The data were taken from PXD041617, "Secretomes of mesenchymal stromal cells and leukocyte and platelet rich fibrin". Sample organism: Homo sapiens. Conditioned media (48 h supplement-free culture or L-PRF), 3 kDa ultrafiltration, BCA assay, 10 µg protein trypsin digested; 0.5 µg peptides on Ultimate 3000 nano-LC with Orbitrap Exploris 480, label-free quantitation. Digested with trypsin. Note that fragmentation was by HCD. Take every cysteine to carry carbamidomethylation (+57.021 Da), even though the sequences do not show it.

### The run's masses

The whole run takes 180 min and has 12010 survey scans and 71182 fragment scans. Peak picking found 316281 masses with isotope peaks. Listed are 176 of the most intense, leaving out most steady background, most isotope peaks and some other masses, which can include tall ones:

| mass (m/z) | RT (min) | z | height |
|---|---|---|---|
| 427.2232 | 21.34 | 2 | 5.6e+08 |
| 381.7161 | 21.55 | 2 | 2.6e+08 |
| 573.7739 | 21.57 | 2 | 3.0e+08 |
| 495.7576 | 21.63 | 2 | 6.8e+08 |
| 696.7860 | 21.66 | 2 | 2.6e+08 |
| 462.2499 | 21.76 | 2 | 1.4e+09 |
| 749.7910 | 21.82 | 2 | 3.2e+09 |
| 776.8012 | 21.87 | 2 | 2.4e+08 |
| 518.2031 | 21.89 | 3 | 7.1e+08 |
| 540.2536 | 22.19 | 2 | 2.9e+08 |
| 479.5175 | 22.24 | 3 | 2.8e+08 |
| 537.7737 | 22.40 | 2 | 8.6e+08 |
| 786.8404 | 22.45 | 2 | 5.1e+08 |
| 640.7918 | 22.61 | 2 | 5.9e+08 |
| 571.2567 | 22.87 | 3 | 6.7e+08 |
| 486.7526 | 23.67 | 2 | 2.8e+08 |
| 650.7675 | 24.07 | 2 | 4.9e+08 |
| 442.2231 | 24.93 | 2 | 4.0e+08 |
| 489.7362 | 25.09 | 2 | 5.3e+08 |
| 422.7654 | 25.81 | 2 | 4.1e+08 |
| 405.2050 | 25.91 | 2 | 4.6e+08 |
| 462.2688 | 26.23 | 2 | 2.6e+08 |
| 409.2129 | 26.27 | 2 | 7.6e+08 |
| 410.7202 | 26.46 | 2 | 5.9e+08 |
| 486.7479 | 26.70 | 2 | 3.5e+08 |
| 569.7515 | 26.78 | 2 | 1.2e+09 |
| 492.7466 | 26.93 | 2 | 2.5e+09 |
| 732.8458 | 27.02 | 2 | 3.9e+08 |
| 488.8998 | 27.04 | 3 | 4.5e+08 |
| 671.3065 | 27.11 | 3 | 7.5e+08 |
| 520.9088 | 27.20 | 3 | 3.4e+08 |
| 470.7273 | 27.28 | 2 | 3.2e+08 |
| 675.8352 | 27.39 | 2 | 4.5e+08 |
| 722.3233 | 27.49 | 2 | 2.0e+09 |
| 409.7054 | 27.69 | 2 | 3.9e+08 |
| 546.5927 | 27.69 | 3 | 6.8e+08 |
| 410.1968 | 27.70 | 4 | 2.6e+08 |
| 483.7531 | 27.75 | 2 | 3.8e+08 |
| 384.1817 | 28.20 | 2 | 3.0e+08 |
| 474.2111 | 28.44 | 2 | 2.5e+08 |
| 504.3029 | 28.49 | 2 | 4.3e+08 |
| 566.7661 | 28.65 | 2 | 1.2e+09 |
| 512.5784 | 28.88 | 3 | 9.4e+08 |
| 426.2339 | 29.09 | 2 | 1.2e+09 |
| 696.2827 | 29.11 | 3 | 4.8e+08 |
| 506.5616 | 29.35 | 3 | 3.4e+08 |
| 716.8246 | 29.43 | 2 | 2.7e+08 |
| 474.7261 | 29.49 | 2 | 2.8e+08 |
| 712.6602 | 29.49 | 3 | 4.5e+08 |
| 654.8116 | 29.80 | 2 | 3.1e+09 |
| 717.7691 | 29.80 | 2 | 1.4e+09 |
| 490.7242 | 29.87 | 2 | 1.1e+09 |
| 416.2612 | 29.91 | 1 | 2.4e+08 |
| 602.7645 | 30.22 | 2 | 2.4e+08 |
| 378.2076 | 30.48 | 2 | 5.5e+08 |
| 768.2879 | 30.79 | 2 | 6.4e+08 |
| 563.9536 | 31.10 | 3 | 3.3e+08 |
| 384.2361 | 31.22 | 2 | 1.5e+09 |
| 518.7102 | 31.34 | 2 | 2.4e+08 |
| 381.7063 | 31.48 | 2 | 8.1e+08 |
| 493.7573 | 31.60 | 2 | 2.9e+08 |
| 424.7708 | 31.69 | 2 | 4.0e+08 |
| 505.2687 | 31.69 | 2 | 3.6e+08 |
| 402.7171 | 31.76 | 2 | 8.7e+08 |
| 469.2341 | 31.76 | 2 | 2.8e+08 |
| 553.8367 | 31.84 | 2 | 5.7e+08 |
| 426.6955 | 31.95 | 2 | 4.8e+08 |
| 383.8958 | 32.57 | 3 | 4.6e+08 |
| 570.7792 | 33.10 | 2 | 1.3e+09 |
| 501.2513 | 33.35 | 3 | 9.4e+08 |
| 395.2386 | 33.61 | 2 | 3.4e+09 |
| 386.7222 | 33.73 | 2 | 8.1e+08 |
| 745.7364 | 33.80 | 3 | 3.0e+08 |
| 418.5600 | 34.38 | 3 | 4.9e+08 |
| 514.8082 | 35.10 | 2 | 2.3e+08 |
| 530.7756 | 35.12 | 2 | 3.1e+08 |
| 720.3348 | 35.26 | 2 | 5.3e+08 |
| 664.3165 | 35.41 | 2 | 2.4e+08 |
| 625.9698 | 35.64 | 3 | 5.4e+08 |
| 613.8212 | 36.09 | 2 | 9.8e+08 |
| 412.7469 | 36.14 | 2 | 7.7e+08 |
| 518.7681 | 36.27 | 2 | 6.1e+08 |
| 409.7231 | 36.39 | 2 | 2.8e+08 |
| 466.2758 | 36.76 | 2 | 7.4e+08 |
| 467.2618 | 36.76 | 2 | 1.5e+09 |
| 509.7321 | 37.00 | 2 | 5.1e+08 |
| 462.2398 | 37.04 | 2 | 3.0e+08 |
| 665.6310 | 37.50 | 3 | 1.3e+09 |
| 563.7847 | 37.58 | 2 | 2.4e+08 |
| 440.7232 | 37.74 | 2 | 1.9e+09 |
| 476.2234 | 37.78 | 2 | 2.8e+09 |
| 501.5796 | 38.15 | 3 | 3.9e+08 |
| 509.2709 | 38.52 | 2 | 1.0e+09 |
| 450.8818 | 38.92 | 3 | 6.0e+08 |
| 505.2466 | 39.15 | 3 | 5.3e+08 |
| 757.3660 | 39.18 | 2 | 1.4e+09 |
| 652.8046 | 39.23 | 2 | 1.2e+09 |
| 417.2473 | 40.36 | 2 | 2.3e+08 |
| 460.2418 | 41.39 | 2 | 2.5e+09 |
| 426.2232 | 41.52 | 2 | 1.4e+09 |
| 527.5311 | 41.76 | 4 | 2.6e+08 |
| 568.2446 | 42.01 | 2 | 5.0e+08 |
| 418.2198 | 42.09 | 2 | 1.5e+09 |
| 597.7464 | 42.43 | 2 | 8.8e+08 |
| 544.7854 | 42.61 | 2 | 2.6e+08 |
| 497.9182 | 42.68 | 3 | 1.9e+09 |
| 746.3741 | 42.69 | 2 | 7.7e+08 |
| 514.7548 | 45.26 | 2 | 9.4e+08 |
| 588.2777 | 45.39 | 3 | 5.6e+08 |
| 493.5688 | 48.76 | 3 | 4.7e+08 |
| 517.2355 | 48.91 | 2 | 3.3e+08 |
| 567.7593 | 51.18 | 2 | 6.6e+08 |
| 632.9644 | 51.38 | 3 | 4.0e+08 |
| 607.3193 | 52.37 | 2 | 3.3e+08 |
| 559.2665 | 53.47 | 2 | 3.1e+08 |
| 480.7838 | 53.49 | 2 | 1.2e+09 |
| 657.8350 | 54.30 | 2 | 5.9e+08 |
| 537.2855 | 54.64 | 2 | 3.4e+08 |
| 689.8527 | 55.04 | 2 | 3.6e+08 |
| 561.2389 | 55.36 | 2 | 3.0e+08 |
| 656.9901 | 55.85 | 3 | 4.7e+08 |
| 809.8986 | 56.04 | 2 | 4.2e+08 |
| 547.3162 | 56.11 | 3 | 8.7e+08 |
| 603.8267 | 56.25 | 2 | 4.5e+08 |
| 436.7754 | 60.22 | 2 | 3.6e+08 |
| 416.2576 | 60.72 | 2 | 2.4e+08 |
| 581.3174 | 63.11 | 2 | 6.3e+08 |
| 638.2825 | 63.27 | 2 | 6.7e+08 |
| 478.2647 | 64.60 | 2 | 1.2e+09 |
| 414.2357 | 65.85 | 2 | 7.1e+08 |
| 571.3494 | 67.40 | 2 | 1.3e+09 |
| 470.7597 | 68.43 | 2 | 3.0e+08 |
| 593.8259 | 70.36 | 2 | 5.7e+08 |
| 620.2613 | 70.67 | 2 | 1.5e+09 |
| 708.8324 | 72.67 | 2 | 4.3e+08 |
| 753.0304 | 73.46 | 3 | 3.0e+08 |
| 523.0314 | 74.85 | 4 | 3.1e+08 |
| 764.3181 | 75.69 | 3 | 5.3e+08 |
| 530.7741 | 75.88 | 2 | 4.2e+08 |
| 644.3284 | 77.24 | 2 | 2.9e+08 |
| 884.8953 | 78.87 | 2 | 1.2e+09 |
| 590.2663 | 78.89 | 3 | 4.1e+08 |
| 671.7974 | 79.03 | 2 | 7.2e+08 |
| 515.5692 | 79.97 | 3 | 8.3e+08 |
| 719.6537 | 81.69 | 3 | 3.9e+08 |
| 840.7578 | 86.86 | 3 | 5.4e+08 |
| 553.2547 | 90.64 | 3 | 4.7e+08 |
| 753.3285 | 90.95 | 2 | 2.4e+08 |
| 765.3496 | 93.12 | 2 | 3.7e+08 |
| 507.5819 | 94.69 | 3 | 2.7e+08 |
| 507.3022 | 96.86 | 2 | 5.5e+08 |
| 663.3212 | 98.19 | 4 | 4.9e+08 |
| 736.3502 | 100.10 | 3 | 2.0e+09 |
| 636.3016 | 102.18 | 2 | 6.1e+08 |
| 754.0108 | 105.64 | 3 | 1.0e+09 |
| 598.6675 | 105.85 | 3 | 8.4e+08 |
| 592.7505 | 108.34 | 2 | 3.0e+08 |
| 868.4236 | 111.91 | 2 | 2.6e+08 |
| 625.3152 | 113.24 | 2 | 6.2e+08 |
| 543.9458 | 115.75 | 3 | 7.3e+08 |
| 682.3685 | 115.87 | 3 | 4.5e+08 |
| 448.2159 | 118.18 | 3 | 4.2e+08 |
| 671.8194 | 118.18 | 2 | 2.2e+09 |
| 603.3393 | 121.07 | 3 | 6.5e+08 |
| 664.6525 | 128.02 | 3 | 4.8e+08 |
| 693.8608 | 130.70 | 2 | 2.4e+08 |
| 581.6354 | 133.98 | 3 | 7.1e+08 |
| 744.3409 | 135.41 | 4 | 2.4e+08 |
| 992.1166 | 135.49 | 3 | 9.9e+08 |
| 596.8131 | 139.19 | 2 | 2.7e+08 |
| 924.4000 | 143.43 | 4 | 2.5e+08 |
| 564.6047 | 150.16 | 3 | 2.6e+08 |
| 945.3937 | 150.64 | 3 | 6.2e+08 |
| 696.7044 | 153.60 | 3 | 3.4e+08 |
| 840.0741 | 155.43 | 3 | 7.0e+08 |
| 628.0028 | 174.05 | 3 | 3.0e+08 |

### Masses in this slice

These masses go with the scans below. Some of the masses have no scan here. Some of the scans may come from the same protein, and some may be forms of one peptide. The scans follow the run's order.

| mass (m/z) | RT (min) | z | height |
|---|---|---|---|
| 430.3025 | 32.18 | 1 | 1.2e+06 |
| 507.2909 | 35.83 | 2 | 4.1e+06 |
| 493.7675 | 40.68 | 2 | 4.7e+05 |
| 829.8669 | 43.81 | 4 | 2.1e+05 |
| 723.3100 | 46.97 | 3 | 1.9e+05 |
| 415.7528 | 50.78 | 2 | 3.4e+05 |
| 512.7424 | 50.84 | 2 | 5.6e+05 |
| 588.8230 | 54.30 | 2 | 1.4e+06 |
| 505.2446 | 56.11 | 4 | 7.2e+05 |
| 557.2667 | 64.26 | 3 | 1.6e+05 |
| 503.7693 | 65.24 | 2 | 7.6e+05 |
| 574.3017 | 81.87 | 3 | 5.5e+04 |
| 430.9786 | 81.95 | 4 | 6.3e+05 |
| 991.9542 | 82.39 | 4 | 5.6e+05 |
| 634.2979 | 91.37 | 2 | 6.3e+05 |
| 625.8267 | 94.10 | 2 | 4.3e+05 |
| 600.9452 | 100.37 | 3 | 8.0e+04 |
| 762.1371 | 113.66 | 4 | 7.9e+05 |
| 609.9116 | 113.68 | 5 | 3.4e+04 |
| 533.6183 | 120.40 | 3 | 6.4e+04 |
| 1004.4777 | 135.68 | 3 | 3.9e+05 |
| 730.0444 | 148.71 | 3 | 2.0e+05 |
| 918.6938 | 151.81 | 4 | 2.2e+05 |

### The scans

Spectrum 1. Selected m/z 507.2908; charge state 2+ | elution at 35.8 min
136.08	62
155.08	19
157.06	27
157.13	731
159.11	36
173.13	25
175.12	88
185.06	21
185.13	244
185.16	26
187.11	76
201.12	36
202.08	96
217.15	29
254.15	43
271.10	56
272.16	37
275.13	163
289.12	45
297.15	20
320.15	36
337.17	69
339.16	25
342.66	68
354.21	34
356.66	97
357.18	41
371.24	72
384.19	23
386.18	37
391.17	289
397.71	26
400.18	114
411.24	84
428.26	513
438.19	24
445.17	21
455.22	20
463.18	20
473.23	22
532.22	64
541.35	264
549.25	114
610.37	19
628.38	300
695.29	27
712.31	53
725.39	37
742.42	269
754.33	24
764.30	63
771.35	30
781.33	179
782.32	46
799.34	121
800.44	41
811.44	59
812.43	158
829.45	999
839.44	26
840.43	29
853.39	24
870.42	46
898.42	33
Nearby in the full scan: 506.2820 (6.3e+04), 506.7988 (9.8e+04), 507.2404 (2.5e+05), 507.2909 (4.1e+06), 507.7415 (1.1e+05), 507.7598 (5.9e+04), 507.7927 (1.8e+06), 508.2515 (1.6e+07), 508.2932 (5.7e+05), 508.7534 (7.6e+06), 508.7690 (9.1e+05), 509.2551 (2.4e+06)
Peak labels: 829.45 (y8) | 157.13 (a2) | 428.26 (y4) | 628.38 (y6) | 742.42 (y7) | 541.35 (y5) | 185.13 (b2) | 812.43 (y8-NH3) | 202.08 (int. SN) | 175.12 (y1) | 411.24 (y4-NH3) | 371.24 (y3) | 811.44 (y8-H2O) | 271.10 (int. SNS-H2O) | 289.12 (int. SNS) | 254.15 (b3-H2O) | 272.16 (b3) | 725.39 (y7-NH3) | 201.12 (int. LS) | 354.21 (y3-NH3) | 173.13 (int. LS-CO) | 473.23 (b5) | 455.22 (b5-H2O) | 155.08 (int. GP) | 610.37 (y6-H2O)
First choice: ALSNSIGPVR
Confidence: very strong, 99%
Source protein: Nidogen-1 (NID1, P14543)

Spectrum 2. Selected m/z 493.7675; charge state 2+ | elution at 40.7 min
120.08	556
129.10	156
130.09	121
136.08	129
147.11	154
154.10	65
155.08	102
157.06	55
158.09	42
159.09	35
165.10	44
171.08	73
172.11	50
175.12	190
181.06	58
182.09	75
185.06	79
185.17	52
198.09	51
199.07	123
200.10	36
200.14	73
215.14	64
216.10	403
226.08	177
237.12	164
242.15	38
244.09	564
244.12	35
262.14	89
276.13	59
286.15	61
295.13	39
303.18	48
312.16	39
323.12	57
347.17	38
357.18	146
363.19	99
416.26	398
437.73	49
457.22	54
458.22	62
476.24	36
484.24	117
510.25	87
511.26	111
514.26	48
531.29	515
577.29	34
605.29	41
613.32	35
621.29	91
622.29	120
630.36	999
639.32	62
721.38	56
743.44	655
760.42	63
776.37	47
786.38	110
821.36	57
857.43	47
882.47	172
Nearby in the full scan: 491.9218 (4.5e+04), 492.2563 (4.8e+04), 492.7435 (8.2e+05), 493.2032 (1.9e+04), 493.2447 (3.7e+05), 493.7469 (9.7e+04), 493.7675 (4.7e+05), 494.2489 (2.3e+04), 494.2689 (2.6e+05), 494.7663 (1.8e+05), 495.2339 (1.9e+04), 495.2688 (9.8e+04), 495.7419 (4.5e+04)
Peak labels: 630.36 (y5) | 743.44 (y6) | 244.09 (b2) | 531.29 (y4) | 216.10 (a2) | 416.26 (y3) | 175.12 (y1) | 226.08 (b2-H2O) | 357.18 (b3) | 286.15 (y2-NH3) | 303.18 (y2) | 514.26 (y4-NH3) | 158.09 (y1-NH3) | 242.15 (int. LQ) | 613.32 (y5-NH3)
First choice: NEIVDLQR
Confidence: very strong, 99%
Source protein: Epidermal growth factor receptor substrate 15 (EPS15, P42566)

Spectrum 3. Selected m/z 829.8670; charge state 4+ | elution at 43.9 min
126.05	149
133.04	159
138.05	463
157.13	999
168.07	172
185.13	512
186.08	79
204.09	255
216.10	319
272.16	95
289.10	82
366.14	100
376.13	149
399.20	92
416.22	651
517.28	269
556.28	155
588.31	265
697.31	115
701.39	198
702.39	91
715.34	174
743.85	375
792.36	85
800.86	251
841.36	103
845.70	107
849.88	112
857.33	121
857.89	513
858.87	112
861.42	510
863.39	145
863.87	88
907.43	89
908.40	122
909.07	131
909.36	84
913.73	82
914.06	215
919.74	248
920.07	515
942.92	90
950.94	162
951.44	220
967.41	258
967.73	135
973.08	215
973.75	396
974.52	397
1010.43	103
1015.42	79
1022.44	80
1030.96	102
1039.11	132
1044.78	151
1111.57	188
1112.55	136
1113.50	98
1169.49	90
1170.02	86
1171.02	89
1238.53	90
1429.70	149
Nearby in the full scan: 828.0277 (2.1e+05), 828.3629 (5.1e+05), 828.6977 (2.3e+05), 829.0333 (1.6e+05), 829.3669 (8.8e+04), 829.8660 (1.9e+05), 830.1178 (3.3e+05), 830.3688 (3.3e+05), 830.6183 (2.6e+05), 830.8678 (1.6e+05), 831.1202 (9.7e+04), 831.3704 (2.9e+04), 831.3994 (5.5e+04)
Peak labels: 157.13 (a2) | 416.22 (y4) | 920.07 (y25³⁺+i) | 857.89 (y16²⁺) | 185.13 (b2) | 861.42 (y8) | 974.52 (y9) | 743.85 (y14²⁺) | 216.10 (int. SQ) | 517.28 (y5) | 588.31 (y6) | 800.86 (y15²⁺) | 919.74 (y25³⁺) | 951.44 (y18²⁺+i) | 973.08 (y26³⁺) | 701.39 (y7) | 1111.57 (y10) | 715.34 (y13²⁺) | 950.94 (y18²⁺) | 133.04 (C(cam) immonium) | 556.28 (y10²⁺) | 1044.78 (y28³⁺) | 376.13 (int. SQC) | 967.73 (b26³⁺) | 697.31 (int. PQGHNY) | 858.87 (b15²⁺) | 1030.96 (y19²⁺) | 272.16 (b3) | 399.20 (y4-NH3) | 1238.53 (b11-H2O) | 1169.49 (y21²⁺) | 907.43 (y17²⁺) | 792.36 (y15-NH3²⁺) | 289.10 (int. QC) | 1022.44 (y19-NH3²⁺)
First choice: ALSQCPQGHNYCSVNNGGCTHLCLATPGSR
Confidence: very strong, 99%
Source protein: Nidogen-1 (NID1, P14543)

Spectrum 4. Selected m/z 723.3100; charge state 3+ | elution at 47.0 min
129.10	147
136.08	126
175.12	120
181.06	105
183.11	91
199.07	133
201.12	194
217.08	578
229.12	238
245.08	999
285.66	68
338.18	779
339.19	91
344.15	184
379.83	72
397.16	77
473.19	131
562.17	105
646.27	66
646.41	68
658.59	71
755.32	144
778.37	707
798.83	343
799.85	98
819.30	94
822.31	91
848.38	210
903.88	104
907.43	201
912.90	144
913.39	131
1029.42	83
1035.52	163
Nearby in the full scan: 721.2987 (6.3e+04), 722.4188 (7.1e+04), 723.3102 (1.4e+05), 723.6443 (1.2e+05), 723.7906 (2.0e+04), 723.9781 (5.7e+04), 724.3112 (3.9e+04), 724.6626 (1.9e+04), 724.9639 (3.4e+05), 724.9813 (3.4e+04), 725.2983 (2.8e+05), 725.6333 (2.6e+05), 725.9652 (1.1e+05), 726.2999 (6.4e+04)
Peak labels: 245.08 (b2) | 338.18 (y2) | 778.37 (y6) | 217.08 (a2) | 798.83 (y13²⁺) | 229.12 (int. EV) | 848.38 (y14²⁺) | 907.43 (y7) | 201.12 (int. EV-CO) | 344.15 (b3) | 1035.52 (y8) | 755.32 (y12²⁺) | 912.90 (y15²⁺) | 473.19 (b4) | 136.08 (Y immonium) | 175.12 (y1) | 903.88 (y15-H2O²⁺)
First choice: DEVEVSDDDEKEPEVDYR
Confidence: very strong, 99%
Source protein: Myosin light chain kinase, smooth muscle (MYLK, Q15746)

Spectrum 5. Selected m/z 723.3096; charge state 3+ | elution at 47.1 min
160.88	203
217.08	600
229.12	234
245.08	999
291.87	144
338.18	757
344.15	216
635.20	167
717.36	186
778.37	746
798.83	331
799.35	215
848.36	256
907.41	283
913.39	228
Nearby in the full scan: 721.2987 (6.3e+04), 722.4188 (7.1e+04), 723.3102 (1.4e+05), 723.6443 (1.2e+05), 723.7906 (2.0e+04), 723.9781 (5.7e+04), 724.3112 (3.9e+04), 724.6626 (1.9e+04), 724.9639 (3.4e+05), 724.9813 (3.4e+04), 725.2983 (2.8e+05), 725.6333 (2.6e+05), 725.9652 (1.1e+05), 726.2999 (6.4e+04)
Same precursor as scan 4 and at about the same time. Recurring here: scan 4's b2, b3, y2, y6, y7, y13²⁺ and y14²⁺.
Peak labels: 245.08 (b2) | 338.18 (y2) | 778.37 (y6) | 217.08 (a2) | 798.83 (y13²⁺) | 907.41 (y7) | 848.36 (y14²⁺) | 229.12 (int. EV) | 344.15 (b3)
First choice: DEVEVSDDDEKEPEVDYR
Confidence: strong, 90%
Source protein: Myosin light chain kinase, smooth muscle (MYLK, Q15746)

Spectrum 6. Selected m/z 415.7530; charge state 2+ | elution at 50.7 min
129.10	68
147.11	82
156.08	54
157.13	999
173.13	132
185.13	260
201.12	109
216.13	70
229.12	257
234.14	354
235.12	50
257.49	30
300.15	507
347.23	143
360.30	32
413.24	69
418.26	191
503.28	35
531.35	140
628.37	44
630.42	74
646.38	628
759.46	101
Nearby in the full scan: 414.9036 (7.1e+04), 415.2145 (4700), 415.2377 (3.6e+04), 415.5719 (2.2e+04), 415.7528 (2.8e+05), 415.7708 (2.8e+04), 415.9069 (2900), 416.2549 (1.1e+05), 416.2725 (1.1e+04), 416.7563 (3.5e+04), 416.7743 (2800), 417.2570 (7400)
Peak labels: 157.13 (a2) | 646.38 (y6) | 300.15 (b3) | 234.14 (y2) | 185.13 (b2) | 229.12 (int. LD) | 418.26 (y4) | 347.23 (y3) | 531.35 (y5) | 201.12 (y4-NH3²⁺) | 759.46 (y7) | 147.11 (y1) | 216.13 (y2-H2O) | 413.24 (b4) | 129.10 (y1-H2O) | 628.37 (y6-H2O)
First choice: ALDLAISK
Confidence: very strong, 99%
Source protein: Nidogen-1 (NID1, P14543)

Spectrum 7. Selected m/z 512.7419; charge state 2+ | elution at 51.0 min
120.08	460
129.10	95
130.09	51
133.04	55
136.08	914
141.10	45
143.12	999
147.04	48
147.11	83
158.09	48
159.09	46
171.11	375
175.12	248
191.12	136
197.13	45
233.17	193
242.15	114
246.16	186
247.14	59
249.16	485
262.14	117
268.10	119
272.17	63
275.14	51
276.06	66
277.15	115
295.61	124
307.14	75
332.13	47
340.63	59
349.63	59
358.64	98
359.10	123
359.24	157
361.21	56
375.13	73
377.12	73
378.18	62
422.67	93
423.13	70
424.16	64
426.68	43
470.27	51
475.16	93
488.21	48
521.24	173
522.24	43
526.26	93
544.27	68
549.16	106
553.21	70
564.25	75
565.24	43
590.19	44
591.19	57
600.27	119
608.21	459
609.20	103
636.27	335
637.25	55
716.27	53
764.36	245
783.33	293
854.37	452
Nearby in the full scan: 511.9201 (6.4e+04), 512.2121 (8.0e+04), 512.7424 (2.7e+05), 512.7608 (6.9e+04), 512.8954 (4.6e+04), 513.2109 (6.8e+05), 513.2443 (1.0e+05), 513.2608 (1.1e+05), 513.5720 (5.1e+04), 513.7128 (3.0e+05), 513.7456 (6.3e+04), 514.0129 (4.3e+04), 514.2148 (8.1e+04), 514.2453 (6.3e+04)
Peak labels: 143.12 (a2) | 120.08 (F immonium) | 854.37 (y7) | 171.11 (b2) | 636.27 (y5) | 783.33 (y6) | 521.24 (y4) | 262.14 (y2) | 242.15 (b3) | 129.10 (y1-H2O) | 147.11 (y1) | 375.13 (int. DCV) | 423.13 (int. FDC) | 361.21 (y3) | 133.04 (C(cam) immonium) | 130.09 (y1-NH3)
First choice: GLAFDCVDK
Confidence: very strong, 99%
Source protein: Nidogen-1 (NID1, P14543)

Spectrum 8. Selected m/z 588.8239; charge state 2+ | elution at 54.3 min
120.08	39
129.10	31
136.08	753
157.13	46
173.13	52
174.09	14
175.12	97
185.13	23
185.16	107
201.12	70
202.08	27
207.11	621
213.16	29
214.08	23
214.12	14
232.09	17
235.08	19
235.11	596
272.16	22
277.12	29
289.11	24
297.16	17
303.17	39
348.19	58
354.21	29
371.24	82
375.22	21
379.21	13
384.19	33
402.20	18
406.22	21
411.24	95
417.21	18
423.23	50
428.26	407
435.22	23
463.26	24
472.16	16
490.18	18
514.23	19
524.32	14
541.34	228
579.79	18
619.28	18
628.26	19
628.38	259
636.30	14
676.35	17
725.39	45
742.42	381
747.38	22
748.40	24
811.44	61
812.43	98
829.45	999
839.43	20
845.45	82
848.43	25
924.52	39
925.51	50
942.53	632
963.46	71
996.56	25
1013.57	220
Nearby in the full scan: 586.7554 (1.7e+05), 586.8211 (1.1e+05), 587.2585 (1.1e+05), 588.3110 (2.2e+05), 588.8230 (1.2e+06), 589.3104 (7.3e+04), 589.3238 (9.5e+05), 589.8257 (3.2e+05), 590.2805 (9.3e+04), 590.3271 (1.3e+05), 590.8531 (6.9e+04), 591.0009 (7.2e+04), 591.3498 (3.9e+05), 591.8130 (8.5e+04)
Compared with scan 1, this peptide measures about 163.07 Da heavier. Recurring here: that scan's y1, y3, y4, y5, y6, y7 and y8. Shifted by that mass: scan 1's b2 to 348.19 (b3 here), b3 to 435.22 (b4 here), b5 to 636.30 (b6 here).
Peak labels: 829.45 (y8) | 136.08 (Y immonium) | 942.53 (y9) | 207.11 (a2) | 235.11 (b2) | 428.26 (y4) | 742.42 (y7) | 628.38 (y6) | 541.34 (y5) | 1013.57 (y10) | 812.43 (y8-NH3) | 175.12 (y1) | 411.24 (y4-NH3) | 371.24 (y3) | 201.12 (int. LS) | 811.44 (y8-H2O) | 348.19 (b3) | 173.13 (int. LS-CO) | 925.51 (y9-NH3) | 157.13 (int. AL-CO) | 725.39 (y7-NH3) | 924.52 (y9-H2O) | 354.21 (y3-NH3) | 202.08 (int. SN) | 289.11 (int. SNS) | 435.22 (b4) | 185.13 (int. AL) | 272.16 (int. ALS) | 406.22 (y8-H2O²⁺) | 402.20 (int. LSNS) | 417.21 (b4-H2O) | 636.30 (b6) | 174.09 (int. SN-CO) | 524.32 (y5-NH3)
First choice: YALSNSIGPVR
Confidence: very strong, 99%
Source protein: Nidogen-1 (NID1, P14543)

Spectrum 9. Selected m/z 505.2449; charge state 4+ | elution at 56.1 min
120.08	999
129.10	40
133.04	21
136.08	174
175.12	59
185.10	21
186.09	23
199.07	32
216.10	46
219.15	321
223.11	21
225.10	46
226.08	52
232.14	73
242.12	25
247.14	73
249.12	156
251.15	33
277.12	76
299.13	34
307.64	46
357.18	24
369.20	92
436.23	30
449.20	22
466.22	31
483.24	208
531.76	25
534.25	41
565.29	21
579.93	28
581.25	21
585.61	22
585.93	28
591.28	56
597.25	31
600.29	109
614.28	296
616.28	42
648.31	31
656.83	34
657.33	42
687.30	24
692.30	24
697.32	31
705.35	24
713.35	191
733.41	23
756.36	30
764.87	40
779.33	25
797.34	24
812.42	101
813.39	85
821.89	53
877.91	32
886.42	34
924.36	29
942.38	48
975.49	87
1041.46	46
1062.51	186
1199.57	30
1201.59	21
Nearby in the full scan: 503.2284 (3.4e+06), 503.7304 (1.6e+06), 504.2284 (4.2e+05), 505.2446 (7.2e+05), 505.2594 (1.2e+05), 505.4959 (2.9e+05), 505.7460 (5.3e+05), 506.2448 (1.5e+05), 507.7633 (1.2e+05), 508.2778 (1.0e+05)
Peak labels: 120.08 (F immonium) | 219.15 (a2) | 614.28 (y5) | 483.24 (y4) | 713.35 (y6) | 1062.51 (y9) | 136.08 (Y immonium) | 249.12 (int. FE-CO) | 600.29 (y10²⁺) | 812.42 (y7) | 369.20 (y3) | 975.49 (y8) | 277.12 (int. FE) | 247.14 (b2) | 232.14 (y2) | 175.12 (y1) | 591.28 (b5) | 821.89 (y14²⁺) | 216.10 (int. NT) | 225.10 (int. HS) | 307.64 (y5²⁺) | 657.33 (y11²⁺+i) | 764.87 (y13²⁺) | 656.83 (y11²⁺) | 299.13 (y5-NH3²⁺) | 886.42 (y15²⁺) | 251.15 (int. LH) | 877.91 (y15-NH3²⁺) | 648.31 (y11-NH3²⁺) | 466.22 (y4-NH3) | 597.25 (y5-NH3) | 1199.57 (y10) | 756.36 (y13-NH3²⁺) | 242.12 (y4²⁺) | 531.76 (y9²⁺) | 357.18 (y6²⁺) | 705.35 (y12-H2O²⁺) | 185.10 (y3²⁺)
First choice: VFENTDLHSYVVMNHGR
Confidence: very strong, 99%
Source protein: Nidogen-1 (NID1, P14543)

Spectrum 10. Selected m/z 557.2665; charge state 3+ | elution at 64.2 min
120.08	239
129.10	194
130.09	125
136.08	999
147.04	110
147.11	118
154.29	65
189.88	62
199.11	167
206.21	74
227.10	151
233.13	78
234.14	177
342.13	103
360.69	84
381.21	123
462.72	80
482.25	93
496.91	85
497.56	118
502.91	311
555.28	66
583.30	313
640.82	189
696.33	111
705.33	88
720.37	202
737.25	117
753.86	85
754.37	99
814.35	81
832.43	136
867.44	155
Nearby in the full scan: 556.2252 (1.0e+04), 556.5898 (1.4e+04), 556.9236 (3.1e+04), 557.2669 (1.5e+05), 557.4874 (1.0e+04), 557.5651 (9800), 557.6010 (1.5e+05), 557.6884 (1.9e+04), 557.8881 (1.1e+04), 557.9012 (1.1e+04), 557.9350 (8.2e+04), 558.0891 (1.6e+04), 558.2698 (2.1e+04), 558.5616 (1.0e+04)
Peak labels: 136.08 (Y immonium) | 583.30 (y5) | 502.91 (y13³⁺) | 120.08 (F immonium) | 720.37 (y6) | 129.10 (y1-H2O) | 640.82 (y11²⁺) | 234.14 (y2) | 199.11 (int. PE-CO) | 867.44 (y7) | 227.10 (int. PE) | 130.09 (y1-NH3) | 381.21 (y3) | 147.11 (y1) | 696.33 (y12-H2O²⁺) | 342.13 (int. PED) | 754.37 (y13²⁺+i) | 482.25 (y4) | 705.33 (y12²⁺) | 753.86 (y13²⁺) | 360.69 (y6²⁺) | 233.13 (a2)
First choice: YPEDGLQFHTTFSK
Confidence: very strong, 99%
Source protein: Nidogen-1 (NID1, P14543)

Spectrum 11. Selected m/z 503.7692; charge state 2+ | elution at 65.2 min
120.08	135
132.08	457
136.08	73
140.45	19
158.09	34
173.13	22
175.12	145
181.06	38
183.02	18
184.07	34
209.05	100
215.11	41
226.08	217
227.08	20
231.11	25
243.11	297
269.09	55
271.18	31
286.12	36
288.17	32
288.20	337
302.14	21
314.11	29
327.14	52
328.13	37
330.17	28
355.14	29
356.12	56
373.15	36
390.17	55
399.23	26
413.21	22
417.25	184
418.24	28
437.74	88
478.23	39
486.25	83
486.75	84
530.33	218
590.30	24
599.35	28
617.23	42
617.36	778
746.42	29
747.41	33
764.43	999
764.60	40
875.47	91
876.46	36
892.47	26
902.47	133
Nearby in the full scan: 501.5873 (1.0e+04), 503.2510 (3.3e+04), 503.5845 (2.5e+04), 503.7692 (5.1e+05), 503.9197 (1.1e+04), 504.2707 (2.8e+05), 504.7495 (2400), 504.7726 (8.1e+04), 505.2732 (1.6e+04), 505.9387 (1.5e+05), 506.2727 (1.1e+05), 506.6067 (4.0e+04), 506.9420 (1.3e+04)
Peak labels: 764.43 (y6) | 617.36 (y5) | 288.20 (y2) | 243.11 (b2) | 530.33 (y4) | 226.08 (b2-NH3) | 175.12 (y1) | 120.08 (F immonium) | 437.74 (y7-H2O²⁺) | 390.17 (b3) | 215.11 (a2) | 373.15 (b3-NH3) | 158.09 (y1-NH3) | 747.41 (y6-NH3) | 271.18 (y2-NH3) | 746.42 (y6-H2O) | 599.35 (y5-H2O)
First choice: NQFSEIIR
Confidence: moderate, 75%

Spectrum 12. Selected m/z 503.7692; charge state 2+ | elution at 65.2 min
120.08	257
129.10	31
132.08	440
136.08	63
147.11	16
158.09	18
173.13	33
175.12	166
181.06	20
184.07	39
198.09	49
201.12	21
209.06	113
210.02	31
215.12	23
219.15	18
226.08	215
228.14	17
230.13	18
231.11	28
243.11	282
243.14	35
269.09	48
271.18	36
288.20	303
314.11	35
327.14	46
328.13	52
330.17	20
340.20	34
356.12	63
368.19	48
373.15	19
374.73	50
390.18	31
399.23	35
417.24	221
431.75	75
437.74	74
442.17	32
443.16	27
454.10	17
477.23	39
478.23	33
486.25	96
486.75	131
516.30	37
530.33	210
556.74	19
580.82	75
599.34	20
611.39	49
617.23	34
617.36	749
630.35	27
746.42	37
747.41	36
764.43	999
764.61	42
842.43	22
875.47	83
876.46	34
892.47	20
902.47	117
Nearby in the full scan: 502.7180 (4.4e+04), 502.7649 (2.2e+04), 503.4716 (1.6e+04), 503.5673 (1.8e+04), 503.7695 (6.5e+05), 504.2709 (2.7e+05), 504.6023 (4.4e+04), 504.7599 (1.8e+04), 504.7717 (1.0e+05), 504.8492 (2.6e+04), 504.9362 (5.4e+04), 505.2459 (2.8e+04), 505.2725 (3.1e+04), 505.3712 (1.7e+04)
Peak labels: 764.43 (y6) | 617.36 (y5) | 288.20 (y2) | 243.11 (b2) | 120.08 (F immonium) | 226.08 (b2-NH3) | 530.33 (y4) | 175.12 (y1) | 875.47 (y7-NH3) | 437.74 (y7-H2O²⁺) | 477.23 (int. FSEI) | 746.42 (y6-H2O) | 747.41 (y6-NH3) | 271.18 (y2-NH3) | 390.18 (b3) | 215.12 (a2) | 373.15 (b3-NH3) | 158.09 (y1-NH3)
First choice: NQFSEIIR
Confidence: moderate, 70%

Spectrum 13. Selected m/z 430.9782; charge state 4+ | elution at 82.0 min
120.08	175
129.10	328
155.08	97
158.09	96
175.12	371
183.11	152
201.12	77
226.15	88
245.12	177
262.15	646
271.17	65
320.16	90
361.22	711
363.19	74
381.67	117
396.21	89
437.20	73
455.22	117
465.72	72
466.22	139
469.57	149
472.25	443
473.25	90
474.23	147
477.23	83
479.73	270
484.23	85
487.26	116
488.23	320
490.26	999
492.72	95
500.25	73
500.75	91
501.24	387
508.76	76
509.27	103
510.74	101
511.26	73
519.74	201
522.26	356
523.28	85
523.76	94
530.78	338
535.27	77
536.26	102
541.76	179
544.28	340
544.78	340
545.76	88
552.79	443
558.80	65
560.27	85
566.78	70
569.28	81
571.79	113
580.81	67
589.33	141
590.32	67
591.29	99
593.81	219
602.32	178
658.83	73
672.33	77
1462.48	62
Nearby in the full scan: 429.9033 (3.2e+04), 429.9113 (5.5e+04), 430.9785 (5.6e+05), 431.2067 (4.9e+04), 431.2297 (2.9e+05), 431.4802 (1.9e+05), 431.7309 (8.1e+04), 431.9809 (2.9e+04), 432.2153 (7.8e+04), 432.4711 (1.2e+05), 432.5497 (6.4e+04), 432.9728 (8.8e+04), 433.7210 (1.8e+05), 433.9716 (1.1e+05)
Peak labels: 490.26 (y4) | 361.22 (y3) | 262.15 (y2) | 472.25 (y4-H2O) | 175.12 (y1) | 245.12 (y2-NH3) | 120.08 (F immonium) | 183.11 (b2-NH3) | 589.33 (y5) | 487.26 (b13³⁺) | 158.09 (y1-NH3) | 523.28 (b9²⁺) | 672.33 (b12-NH3²⁺) | 566.78 (b10²⁺)
First choice: KALDEANFRSVEVSR
Confidence: strong, 90%
Source protein: Coiled-coil domain-containing protein 150 (CCDC150, Q8NCX0)

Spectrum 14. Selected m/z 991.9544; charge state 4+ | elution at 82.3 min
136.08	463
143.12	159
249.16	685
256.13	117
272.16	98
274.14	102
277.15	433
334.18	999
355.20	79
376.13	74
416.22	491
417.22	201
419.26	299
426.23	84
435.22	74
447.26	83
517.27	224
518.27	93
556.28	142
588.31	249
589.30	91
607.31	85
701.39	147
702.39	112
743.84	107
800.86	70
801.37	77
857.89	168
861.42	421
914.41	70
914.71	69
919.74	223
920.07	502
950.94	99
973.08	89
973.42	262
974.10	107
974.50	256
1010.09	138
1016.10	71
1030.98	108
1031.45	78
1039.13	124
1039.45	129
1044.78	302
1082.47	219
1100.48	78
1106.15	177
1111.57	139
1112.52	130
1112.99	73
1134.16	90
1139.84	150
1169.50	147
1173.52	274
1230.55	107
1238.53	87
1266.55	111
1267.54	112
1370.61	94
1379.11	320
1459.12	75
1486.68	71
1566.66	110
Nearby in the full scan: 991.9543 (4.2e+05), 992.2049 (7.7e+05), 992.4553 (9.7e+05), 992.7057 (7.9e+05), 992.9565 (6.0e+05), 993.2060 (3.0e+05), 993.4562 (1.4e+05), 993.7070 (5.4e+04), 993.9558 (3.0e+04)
Relative to scan 3, the neutral mass is about 648.35 Da heavier. Recurring here: scan 3's y14²⁺, y15²⁺, y16²⁺, y18²⁺, y21²⁺, y25³⁺, y26³⁺ and y28³⁺.
Peak labels: 334.18 (b3) | 249.16 (a2) | 920.07 (y25³⁺+i) | 416.22 (y4) | 136.08 (Y immonium) | 277.15 (b2) | 861.42 (y8) | 1379.11 (y25²⁺) | 1044.78 (y28³⁺) | 419.26 (a4) | 1173.52 (y32³⁺) | 973.42 (y26³⁺+i) | 974.50 (y9) | 588.31 (y6) | 517.27 (y5) | 919.74 (y25³⁺) | 1082.47 (y29³⁺) | 1106.15 (y30³⁺) | 857.89 (y16²⁺) | 1139.84 (y31³⁺) | 701.39 (y7) | 1169.50 (y21²⁺) | 556.28 (y10²⁺) | 1111.57 (y10) | 256.13 (int. TPG) | 702.39 (b7-H2O) | 1266.55 (y23²⁺) | 1566.66 (y28²⁺) | 743.84 (y14²⁺) | 274.14 (int. TTA) | 950.94 (y18²⁺) | 272.16 (int. GIT) | 1370.61 (y25-NH3²⁺) | 973.08 (y26³⁺) | 447.26 (b4) | 801.37 (y15²⁺+i) | 1459.12 (y26²⁺) | 435.22 (int. YGIT) | 376.13 (int. SQC) | 1486.68 (y14) | 800.86 (y15²⁺)
First choice: LYGITTALSQCPQGHNYCSVNNGGCTHLCLATPGSR
Confidence: very strong, 99%
Source protein: Nidogen-1 (NID1, P14543)

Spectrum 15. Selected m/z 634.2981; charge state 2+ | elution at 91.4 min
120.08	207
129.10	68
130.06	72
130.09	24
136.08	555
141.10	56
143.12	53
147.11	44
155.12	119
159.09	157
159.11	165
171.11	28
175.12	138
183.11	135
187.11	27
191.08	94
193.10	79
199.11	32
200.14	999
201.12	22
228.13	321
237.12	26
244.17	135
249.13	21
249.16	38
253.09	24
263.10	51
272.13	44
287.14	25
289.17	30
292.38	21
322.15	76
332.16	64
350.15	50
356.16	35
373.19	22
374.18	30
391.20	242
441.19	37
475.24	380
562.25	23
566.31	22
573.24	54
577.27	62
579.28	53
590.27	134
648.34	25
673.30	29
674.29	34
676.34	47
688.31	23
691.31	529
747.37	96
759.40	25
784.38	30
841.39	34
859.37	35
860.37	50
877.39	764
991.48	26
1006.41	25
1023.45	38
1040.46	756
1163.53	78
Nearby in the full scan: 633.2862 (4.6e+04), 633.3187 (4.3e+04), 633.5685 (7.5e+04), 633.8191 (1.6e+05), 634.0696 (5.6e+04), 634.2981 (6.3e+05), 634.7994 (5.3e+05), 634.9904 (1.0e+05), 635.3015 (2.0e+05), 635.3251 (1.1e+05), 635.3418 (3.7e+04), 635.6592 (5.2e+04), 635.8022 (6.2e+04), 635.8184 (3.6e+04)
Peak labels: 200.14 (a2) | 877.39 (y6) | 1040.46 (y7) | 136.08 (Y immonium) | 691.31 (y5) | 475.24 (y3) | 228.13 (b2) | 391.20 (b3) | 159.09 (W immonium) | 175.12 (y1) | 590.27 (y4) | 322.15 (int. YW-CO) | 577.27 (b4) | 573.24 (y4-NH3) | 860.37 (y6-NH3) | 350.15 (int. YW) | 272.13 (y2-NH3) | 674.29 (y5-NH3) | 673.30 (y5-H2O) | 373.19 (b3-H2O)
First choice: NLYWTDWNR
Confidence: very strong, 99%
Source protein: Nidogen-1 (NID1, P14543) (or a close relative)

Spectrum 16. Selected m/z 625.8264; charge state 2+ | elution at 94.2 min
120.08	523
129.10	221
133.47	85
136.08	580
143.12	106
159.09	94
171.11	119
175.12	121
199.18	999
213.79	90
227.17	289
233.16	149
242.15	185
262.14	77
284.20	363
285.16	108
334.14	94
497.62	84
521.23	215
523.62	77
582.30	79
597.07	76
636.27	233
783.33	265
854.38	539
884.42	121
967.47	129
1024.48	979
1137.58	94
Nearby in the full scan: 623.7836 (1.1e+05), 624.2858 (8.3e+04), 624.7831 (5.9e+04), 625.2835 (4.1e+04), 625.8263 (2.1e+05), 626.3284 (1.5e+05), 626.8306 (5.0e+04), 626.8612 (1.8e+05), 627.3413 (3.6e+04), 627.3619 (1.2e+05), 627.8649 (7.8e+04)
Against scan 7, the neutral mass is about 226.17 Da heavier. Shared peaks include scan 7's y2, y4, y5, y6 and y7.
Peak labels: 199.18 (a2) | 1024.48 (y9) | 854.38 (y7) | 120.08 (F immonium) | 284.20 (b3) | 227.17 (b2) | 783.33 (y6) | 636.27 (y5) | 129.10 (y1-H2O) | 521.23 (y4) | 242.15 (int. GLA) | 967.47 (y8) | 171.11 (int. IG) | 143.12 (int. IG-CO) | 1137.58 (y10) | 334.14 (int. AFD) | 262.14 (y2)
First choice: IIGLAFDCVDK
Confidence: very strong, 99%
Source protein: Nidogen-1 (NID1, P14543)

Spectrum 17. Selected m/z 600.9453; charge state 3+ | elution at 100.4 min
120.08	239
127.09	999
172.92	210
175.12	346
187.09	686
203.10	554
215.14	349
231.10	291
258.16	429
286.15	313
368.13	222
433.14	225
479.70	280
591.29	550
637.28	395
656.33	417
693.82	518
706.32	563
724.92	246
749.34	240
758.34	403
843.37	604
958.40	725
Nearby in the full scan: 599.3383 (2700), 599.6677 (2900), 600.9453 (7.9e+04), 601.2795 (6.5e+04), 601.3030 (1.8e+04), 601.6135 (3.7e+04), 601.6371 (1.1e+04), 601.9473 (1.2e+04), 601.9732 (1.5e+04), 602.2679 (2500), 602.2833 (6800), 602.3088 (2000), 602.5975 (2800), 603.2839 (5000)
Peak labels: 958.40 (y8) | 843.37 (y7) | 706.32 (y6) | 591.29 (y5) | 693.82 (y12²⁺) | 258.16 (a2) | 758.34 (y13²⁺) | 637.28 (y11²⁺) | 175.12 (y1) | 286.15 (b2) | 479.70 (y8²⁺) | 749.34 (y13-H2O²⁺)
First choice: VWELSDIDHDGMLDR
Confidence: very strong, 99%
Source protein: Epidermal growth factor receptor substrate 15 (EPS15, P42566)

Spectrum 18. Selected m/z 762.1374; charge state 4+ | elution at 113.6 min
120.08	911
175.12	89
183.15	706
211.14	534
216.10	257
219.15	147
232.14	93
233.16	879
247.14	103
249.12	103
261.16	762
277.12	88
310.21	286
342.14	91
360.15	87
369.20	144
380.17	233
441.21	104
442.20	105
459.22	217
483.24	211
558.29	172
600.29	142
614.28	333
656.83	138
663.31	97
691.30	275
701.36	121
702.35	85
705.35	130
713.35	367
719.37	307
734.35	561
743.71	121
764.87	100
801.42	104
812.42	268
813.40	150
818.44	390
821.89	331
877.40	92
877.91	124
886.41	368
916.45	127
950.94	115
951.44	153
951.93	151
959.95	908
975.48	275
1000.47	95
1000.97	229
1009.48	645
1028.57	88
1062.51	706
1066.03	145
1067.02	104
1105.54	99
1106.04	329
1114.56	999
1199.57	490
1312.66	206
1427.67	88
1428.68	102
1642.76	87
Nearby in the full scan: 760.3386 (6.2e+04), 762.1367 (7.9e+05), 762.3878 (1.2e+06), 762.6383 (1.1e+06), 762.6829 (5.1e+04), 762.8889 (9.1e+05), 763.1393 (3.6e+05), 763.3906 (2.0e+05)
Against scan 9, this peptide measures about 1027.57 Da heavier. Recurring here: that scan's y8, y9, y10, y10²⁺, y11²⁺, y13²⁺, y14²⁺ and y15²⁺.
Peak labels: 1114.56 (y19²⁺) | 120.08 (F immonium) | 959.95 (y16²⁺) | 233.16 (a2) | 261.16 (b2) | 1062.51 (y9) | 183.15 (int. PI-CO) | 1009.48 (y17²⁺) | 211.14 (int. PI) | 1199.57 (y10) | 818.44 (b8) | 886.41 (y15²⁺) | 713.35 (y6) | 614.28 (y5) | 821.89 (y14²⁺) | 1106.04 (y19-NH3²⁺) | 719.37 (b7) | 310.21 (int. VPI) | 975.48 (y8) | 812.42 (y7) | 216.10 (int. SQ) | 1000.97 (y17-NH3²⁺) | 483.24 (y4) | 1312.66 (y11) | 951.44 (y16-NH3²⁺) | 219.15 (int. FV-CO) | 1066.03 (y18²⁺) | 369.20 (y3) | 600.29 (y10²⁺) | 656.83 (y11²⁺) | 877.91 (y15-NH3²⁺) | 701.36 (b7-H2O) | 950.94 (y16-H2O²⁺) | 801.42 (b8-NH3) | 249.12 (int. FE-CO) | 247.14 (int. FV) | 1428.68 (y12+i) | 764.87 (y13²⁺) | 1105.54 (y19-H2O²⁺) | 1000.47 (y17-H2O²⁺) | 232.14 (y2) | 877.40 (y15-H2O²⁺) | 175.12 (y1) | 1028.57 (b10) | 1427.67 (y12) | 277.12 (int. FE) | 1642.76 (y14) | 360.15 (int. GSSQ) | 702.35 (b7-NH3)
First choice: IFVGSSQVPIVFENTDLHSYVVMNHGR
Confidence: very strong, 99%
Source protein: Nidogen-1 (NID1, P14543)

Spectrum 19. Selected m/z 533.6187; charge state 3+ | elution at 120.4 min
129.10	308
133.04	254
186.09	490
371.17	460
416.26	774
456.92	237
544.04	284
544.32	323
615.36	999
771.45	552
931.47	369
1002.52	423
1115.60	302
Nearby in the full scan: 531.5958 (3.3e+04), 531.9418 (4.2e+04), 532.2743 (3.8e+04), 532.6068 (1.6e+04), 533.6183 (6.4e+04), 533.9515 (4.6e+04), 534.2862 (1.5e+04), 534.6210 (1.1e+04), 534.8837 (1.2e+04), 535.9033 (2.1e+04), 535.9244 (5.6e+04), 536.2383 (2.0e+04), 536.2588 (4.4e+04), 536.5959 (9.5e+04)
Peak labels: 416.26 (y3) | 371.17 (b3) | 1002.52 (y8) | 544.32 (y4) | 1115.60 (y9) | 133.04 (C(cam) immonium)
First choice: LPCILMNNVQQLR
Confidence: strong, 90%
Source protein: Protein unc-13 homolog B (UNC13B, O14795)

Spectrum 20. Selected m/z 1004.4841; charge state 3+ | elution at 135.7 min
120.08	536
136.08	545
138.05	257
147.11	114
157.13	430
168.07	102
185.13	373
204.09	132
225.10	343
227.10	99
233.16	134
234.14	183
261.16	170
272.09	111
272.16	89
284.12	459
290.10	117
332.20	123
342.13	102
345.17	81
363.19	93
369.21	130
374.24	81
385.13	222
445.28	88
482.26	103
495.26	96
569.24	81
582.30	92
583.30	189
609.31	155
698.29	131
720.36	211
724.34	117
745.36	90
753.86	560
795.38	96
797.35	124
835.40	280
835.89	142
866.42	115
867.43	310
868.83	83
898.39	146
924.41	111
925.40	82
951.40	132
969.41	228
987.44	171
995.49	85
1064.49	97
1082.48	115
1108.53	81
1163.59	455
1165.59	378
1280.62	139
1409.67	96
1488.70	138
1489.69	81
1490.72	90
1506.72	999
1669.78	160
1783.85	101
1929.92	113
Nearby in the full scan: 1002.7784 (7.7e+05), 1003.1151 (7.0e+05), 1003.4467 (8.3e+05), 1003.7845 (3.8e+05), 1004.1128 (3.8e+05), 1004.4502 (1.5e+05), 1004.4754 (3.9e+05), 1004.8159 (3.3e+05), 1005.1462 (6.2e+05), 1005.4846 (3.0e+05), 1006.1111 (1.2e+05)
Relative to scan 10, the neutral mass is about 1341.65 Da heavier. Recurring here: that scan's y1, y2, y4, y5, y6, y7 and y13²⁺.
Peak labels: 1506.72 (y13) | 753.86 (y13²⁺) | 136.08 (Y immonium) | 120.08 (F immonium) | 157.13 (a2) | 1165.59 (y10) | 185.13 (b2) | 867.43 (y7) | 835.40 (y14²⁺) | 969.41 (b10) | 720.36 (y6) | 583.30 (y5) | 234.14 (y2) | 261.16 (int. IF) | 1669.78 (y14) | 898.39 (b9) | 1280.62 (y11) | 1488.70 (y13-H2O) | 233.16 (int. IF-CO) | 951.40 (b10-H2O) | 332.20 (int. AIF) | 290.10 (int. SSD) | 1082.48 (b11) | 147.11 (y1) | 1929.92 (y16) | 272.09 (int. SSD-H2O) | 482.26 (y4) | 342.13 (int. PED) | 227.10 (int. PE) | 1064.49 (b11-H2O) | 495.26 (int. YAIF) | 1409.67 (y12) | 745.36 (y13-NH3²⁺) | 272.16 (b3) | 445.28 (int. AIFL) | 995.49 (y8) | 1489.69 (y13-NH3) | 374.24 (int. IFL)
First choice: LASSDSSSYAIFLYPEDGLQFHTTFSK
Confidence: very strong, 99%
Source protein: Nidogen-1 (NID1, P14543)

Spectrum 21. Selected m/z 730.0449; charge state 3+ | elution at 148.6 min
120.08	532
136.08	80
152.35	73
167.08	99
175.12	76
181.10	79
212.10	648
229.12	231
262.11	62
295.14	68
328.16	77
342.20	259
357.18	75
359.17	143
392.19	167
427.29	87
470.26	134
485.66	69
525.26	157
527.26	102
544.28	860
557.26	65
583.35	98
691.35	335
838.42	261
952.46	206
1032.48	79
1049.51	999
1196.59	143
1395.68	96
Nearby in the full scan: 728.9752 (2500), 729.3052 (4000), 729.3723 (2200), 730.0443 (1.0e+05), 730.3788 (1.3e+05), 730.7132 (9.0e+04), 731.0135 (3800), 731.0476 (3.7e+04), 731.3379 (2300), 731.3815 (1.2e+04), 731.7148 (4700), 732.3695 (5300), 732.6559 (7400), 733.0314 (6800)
Peak labels: 1049.51 (y9) | 544.28 (y5) | 212.10 (int. PN) | 120.08 (F immonium) | 691.35 (y6) | 838.42 (y7) | 342.20 (b3) | 229.12 (b2) | 952.46 (y8) | 525.26 (y9²⁺) | 359.17 (int. FPN) | 1196.59 (y10) | 527.26 (y5-NH3) | 583.35 (b6) | 1032.48 (y9-NH3) | 175.12 (y1)
First choice: LDLIGAPNPTFPNFFPNSAR
Confidence: very strong, 99%
Source protein: Glutaminyl-peptide cyclotransferase (QPCT, Q16769)

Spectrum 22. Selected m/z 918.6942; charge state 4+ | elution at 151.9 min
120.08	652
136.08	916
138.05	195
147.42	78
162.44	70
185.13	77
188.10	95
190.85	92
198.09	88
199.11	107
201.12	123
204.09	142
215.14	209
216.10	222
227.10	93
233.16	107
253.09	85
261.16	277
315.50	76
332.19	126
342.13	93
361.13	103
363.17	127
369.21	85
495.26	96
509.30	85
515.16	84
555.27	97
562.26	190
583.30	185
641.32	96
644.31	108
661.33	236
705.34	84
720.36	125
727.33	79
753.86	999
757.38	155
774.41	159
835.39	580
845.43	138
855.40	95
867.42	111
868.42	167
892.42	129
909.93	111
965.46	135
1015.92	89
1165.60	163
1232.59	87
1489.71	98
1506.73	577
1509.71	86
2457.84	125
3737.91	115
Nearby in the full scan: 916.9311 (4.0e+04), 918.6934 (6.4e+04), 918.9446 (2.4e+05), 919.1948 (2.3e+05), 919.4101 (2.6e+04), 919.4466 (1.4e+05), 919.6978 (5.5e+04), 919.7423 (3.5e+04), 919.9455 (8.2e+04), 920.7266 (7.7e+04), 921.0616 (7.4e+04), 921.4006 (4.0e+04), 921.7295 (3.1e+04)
Compared with scan 20, this peptide measures about 660.32 Da heavier. Shared peaks include scan 20's y5, y6, y10, y13, y13²⁺ and y14²⁺.
Peak labels: 753.86 (y13²⁺) | 136.08 (Y immonium) | 120.08 (F immonium) | 835.39 (y14²⁺) | 1506.73 (y13) | 261.16 (int. IF) | 661.33 (b6) | 216.10 (b2) | 562.26 (b5) | 583.30 (y5) | 1165.60 (y10) | 774.41 (b7) | 757.38 (b7-NH3) | 965.46 (y16²⁺) | 363.17 (b3) | 332.19 (int. AIF) | 720.36 (y6) | 644.31 (b6-NH3) | 233.16 (int. IF-CO) | 1489.71 (y13-NH3) | 495.26 (int. YAIF) | 188.10 (a2) | 342.13 (int. PED) | 198.09 (b2-H2O) | 705.34 (y12²⁺) | 185.13 (int. LA)
First choice: NTFQAVLASSDSSSYAIFLYPEDGLQFHTTFSK
Confidence: strong, 90%
Source protein: Nidogen-1 (NID1, P14543)

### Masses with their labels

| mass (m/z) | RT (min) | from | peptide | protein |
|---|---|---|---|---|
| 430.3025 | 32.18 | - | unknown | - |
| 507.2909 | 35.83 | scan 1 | ALSNSIGPVR | NID1 |
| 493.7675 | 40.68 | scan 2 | NEIVDLQR | EPS15 |
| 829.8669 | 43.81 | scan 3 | ALSQCPQGHNYCSVNNGGCTHLCLATPGSR | NID1 |
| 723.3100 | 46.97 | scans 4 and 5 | DEVEVSDDDEKEPEVDYR | MYLK |
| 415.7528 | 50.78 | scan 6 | ALDLAISK | NID1 |
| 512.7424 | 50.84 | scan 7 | GLAFDCVDK | NID1 |
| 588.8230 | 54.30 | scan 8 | YALSNSIGPVR | NID1 |
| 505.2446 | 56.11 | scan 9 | VFENTDLHSYVVMNHGR | NID1 |
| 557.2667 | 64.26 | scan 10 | YPEDGLQFHTTFSK | NID1 |
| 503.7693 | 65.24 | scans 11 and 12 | NQFSEIIR (uncertain) | - |
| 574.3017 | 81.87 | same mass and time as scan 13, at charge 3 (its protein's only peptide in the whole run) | KALDEANFRSVEVSR | CCDC150 (rests on one peptide) |
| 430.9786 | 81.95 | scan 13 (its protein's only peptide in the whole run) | KALDEANFRSVEVSR | CCDC150 (rests on one peptide) |
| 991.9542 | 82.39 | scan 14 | LYGITTALSQCPQGHNYCSVNNGGCTHLCLATPGSR | NID1 |
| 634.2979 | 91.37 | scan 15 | NLYWTDWNR | NID1 (or a close relative) |
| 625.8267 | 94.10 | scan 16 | IIGLAFDCVDK | NID1 |
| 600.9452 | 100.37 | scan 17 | VWELSDIDHDGMLDR | EPS15 |
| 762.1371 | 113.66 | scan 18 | IFVGSSQVPIVFENTDLHSYVVMNHGR | NID1 |
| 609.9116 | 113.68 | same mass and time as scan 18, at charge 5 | IFVGSSQVPIVFENTDLHSYVVMNHGR | NID1 |
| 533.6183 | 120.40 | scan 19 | LPCILMNNVQQLR | UNC13B |
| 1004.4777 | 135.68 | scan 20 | LASSDSSSYAIFLYPEDGLQFHTTFSK | NID1 |
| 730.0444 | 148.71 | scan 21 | LDLIGAPNPTFPNFFPNSAR | QPCT |
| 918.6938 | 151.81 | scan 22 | NTFQAVLASSDSSSYAIFLYPEDGLQFHTTFSK | NID1 |

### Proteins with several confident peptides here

- Scans 1, 3, 6, 7, 8, 9, 10, 14, 15, 16, 18, 20 and 22: 13 peptides of Nidogen-1 (NID1, P14543). These scans cover residues 177-209, 442-468, 651-661, 980-990, 1077-1085, 1175-1182 and 1195-1230 of its 1247 residues. 1 of the peptides could also come from a close relative.
- Scans 2 and 17: 2 peptides of Epidermal growth factor receptor substrate 15 (EPS15, P42566). These scans cover residues 168-182 and 340-347 of its 896 residues.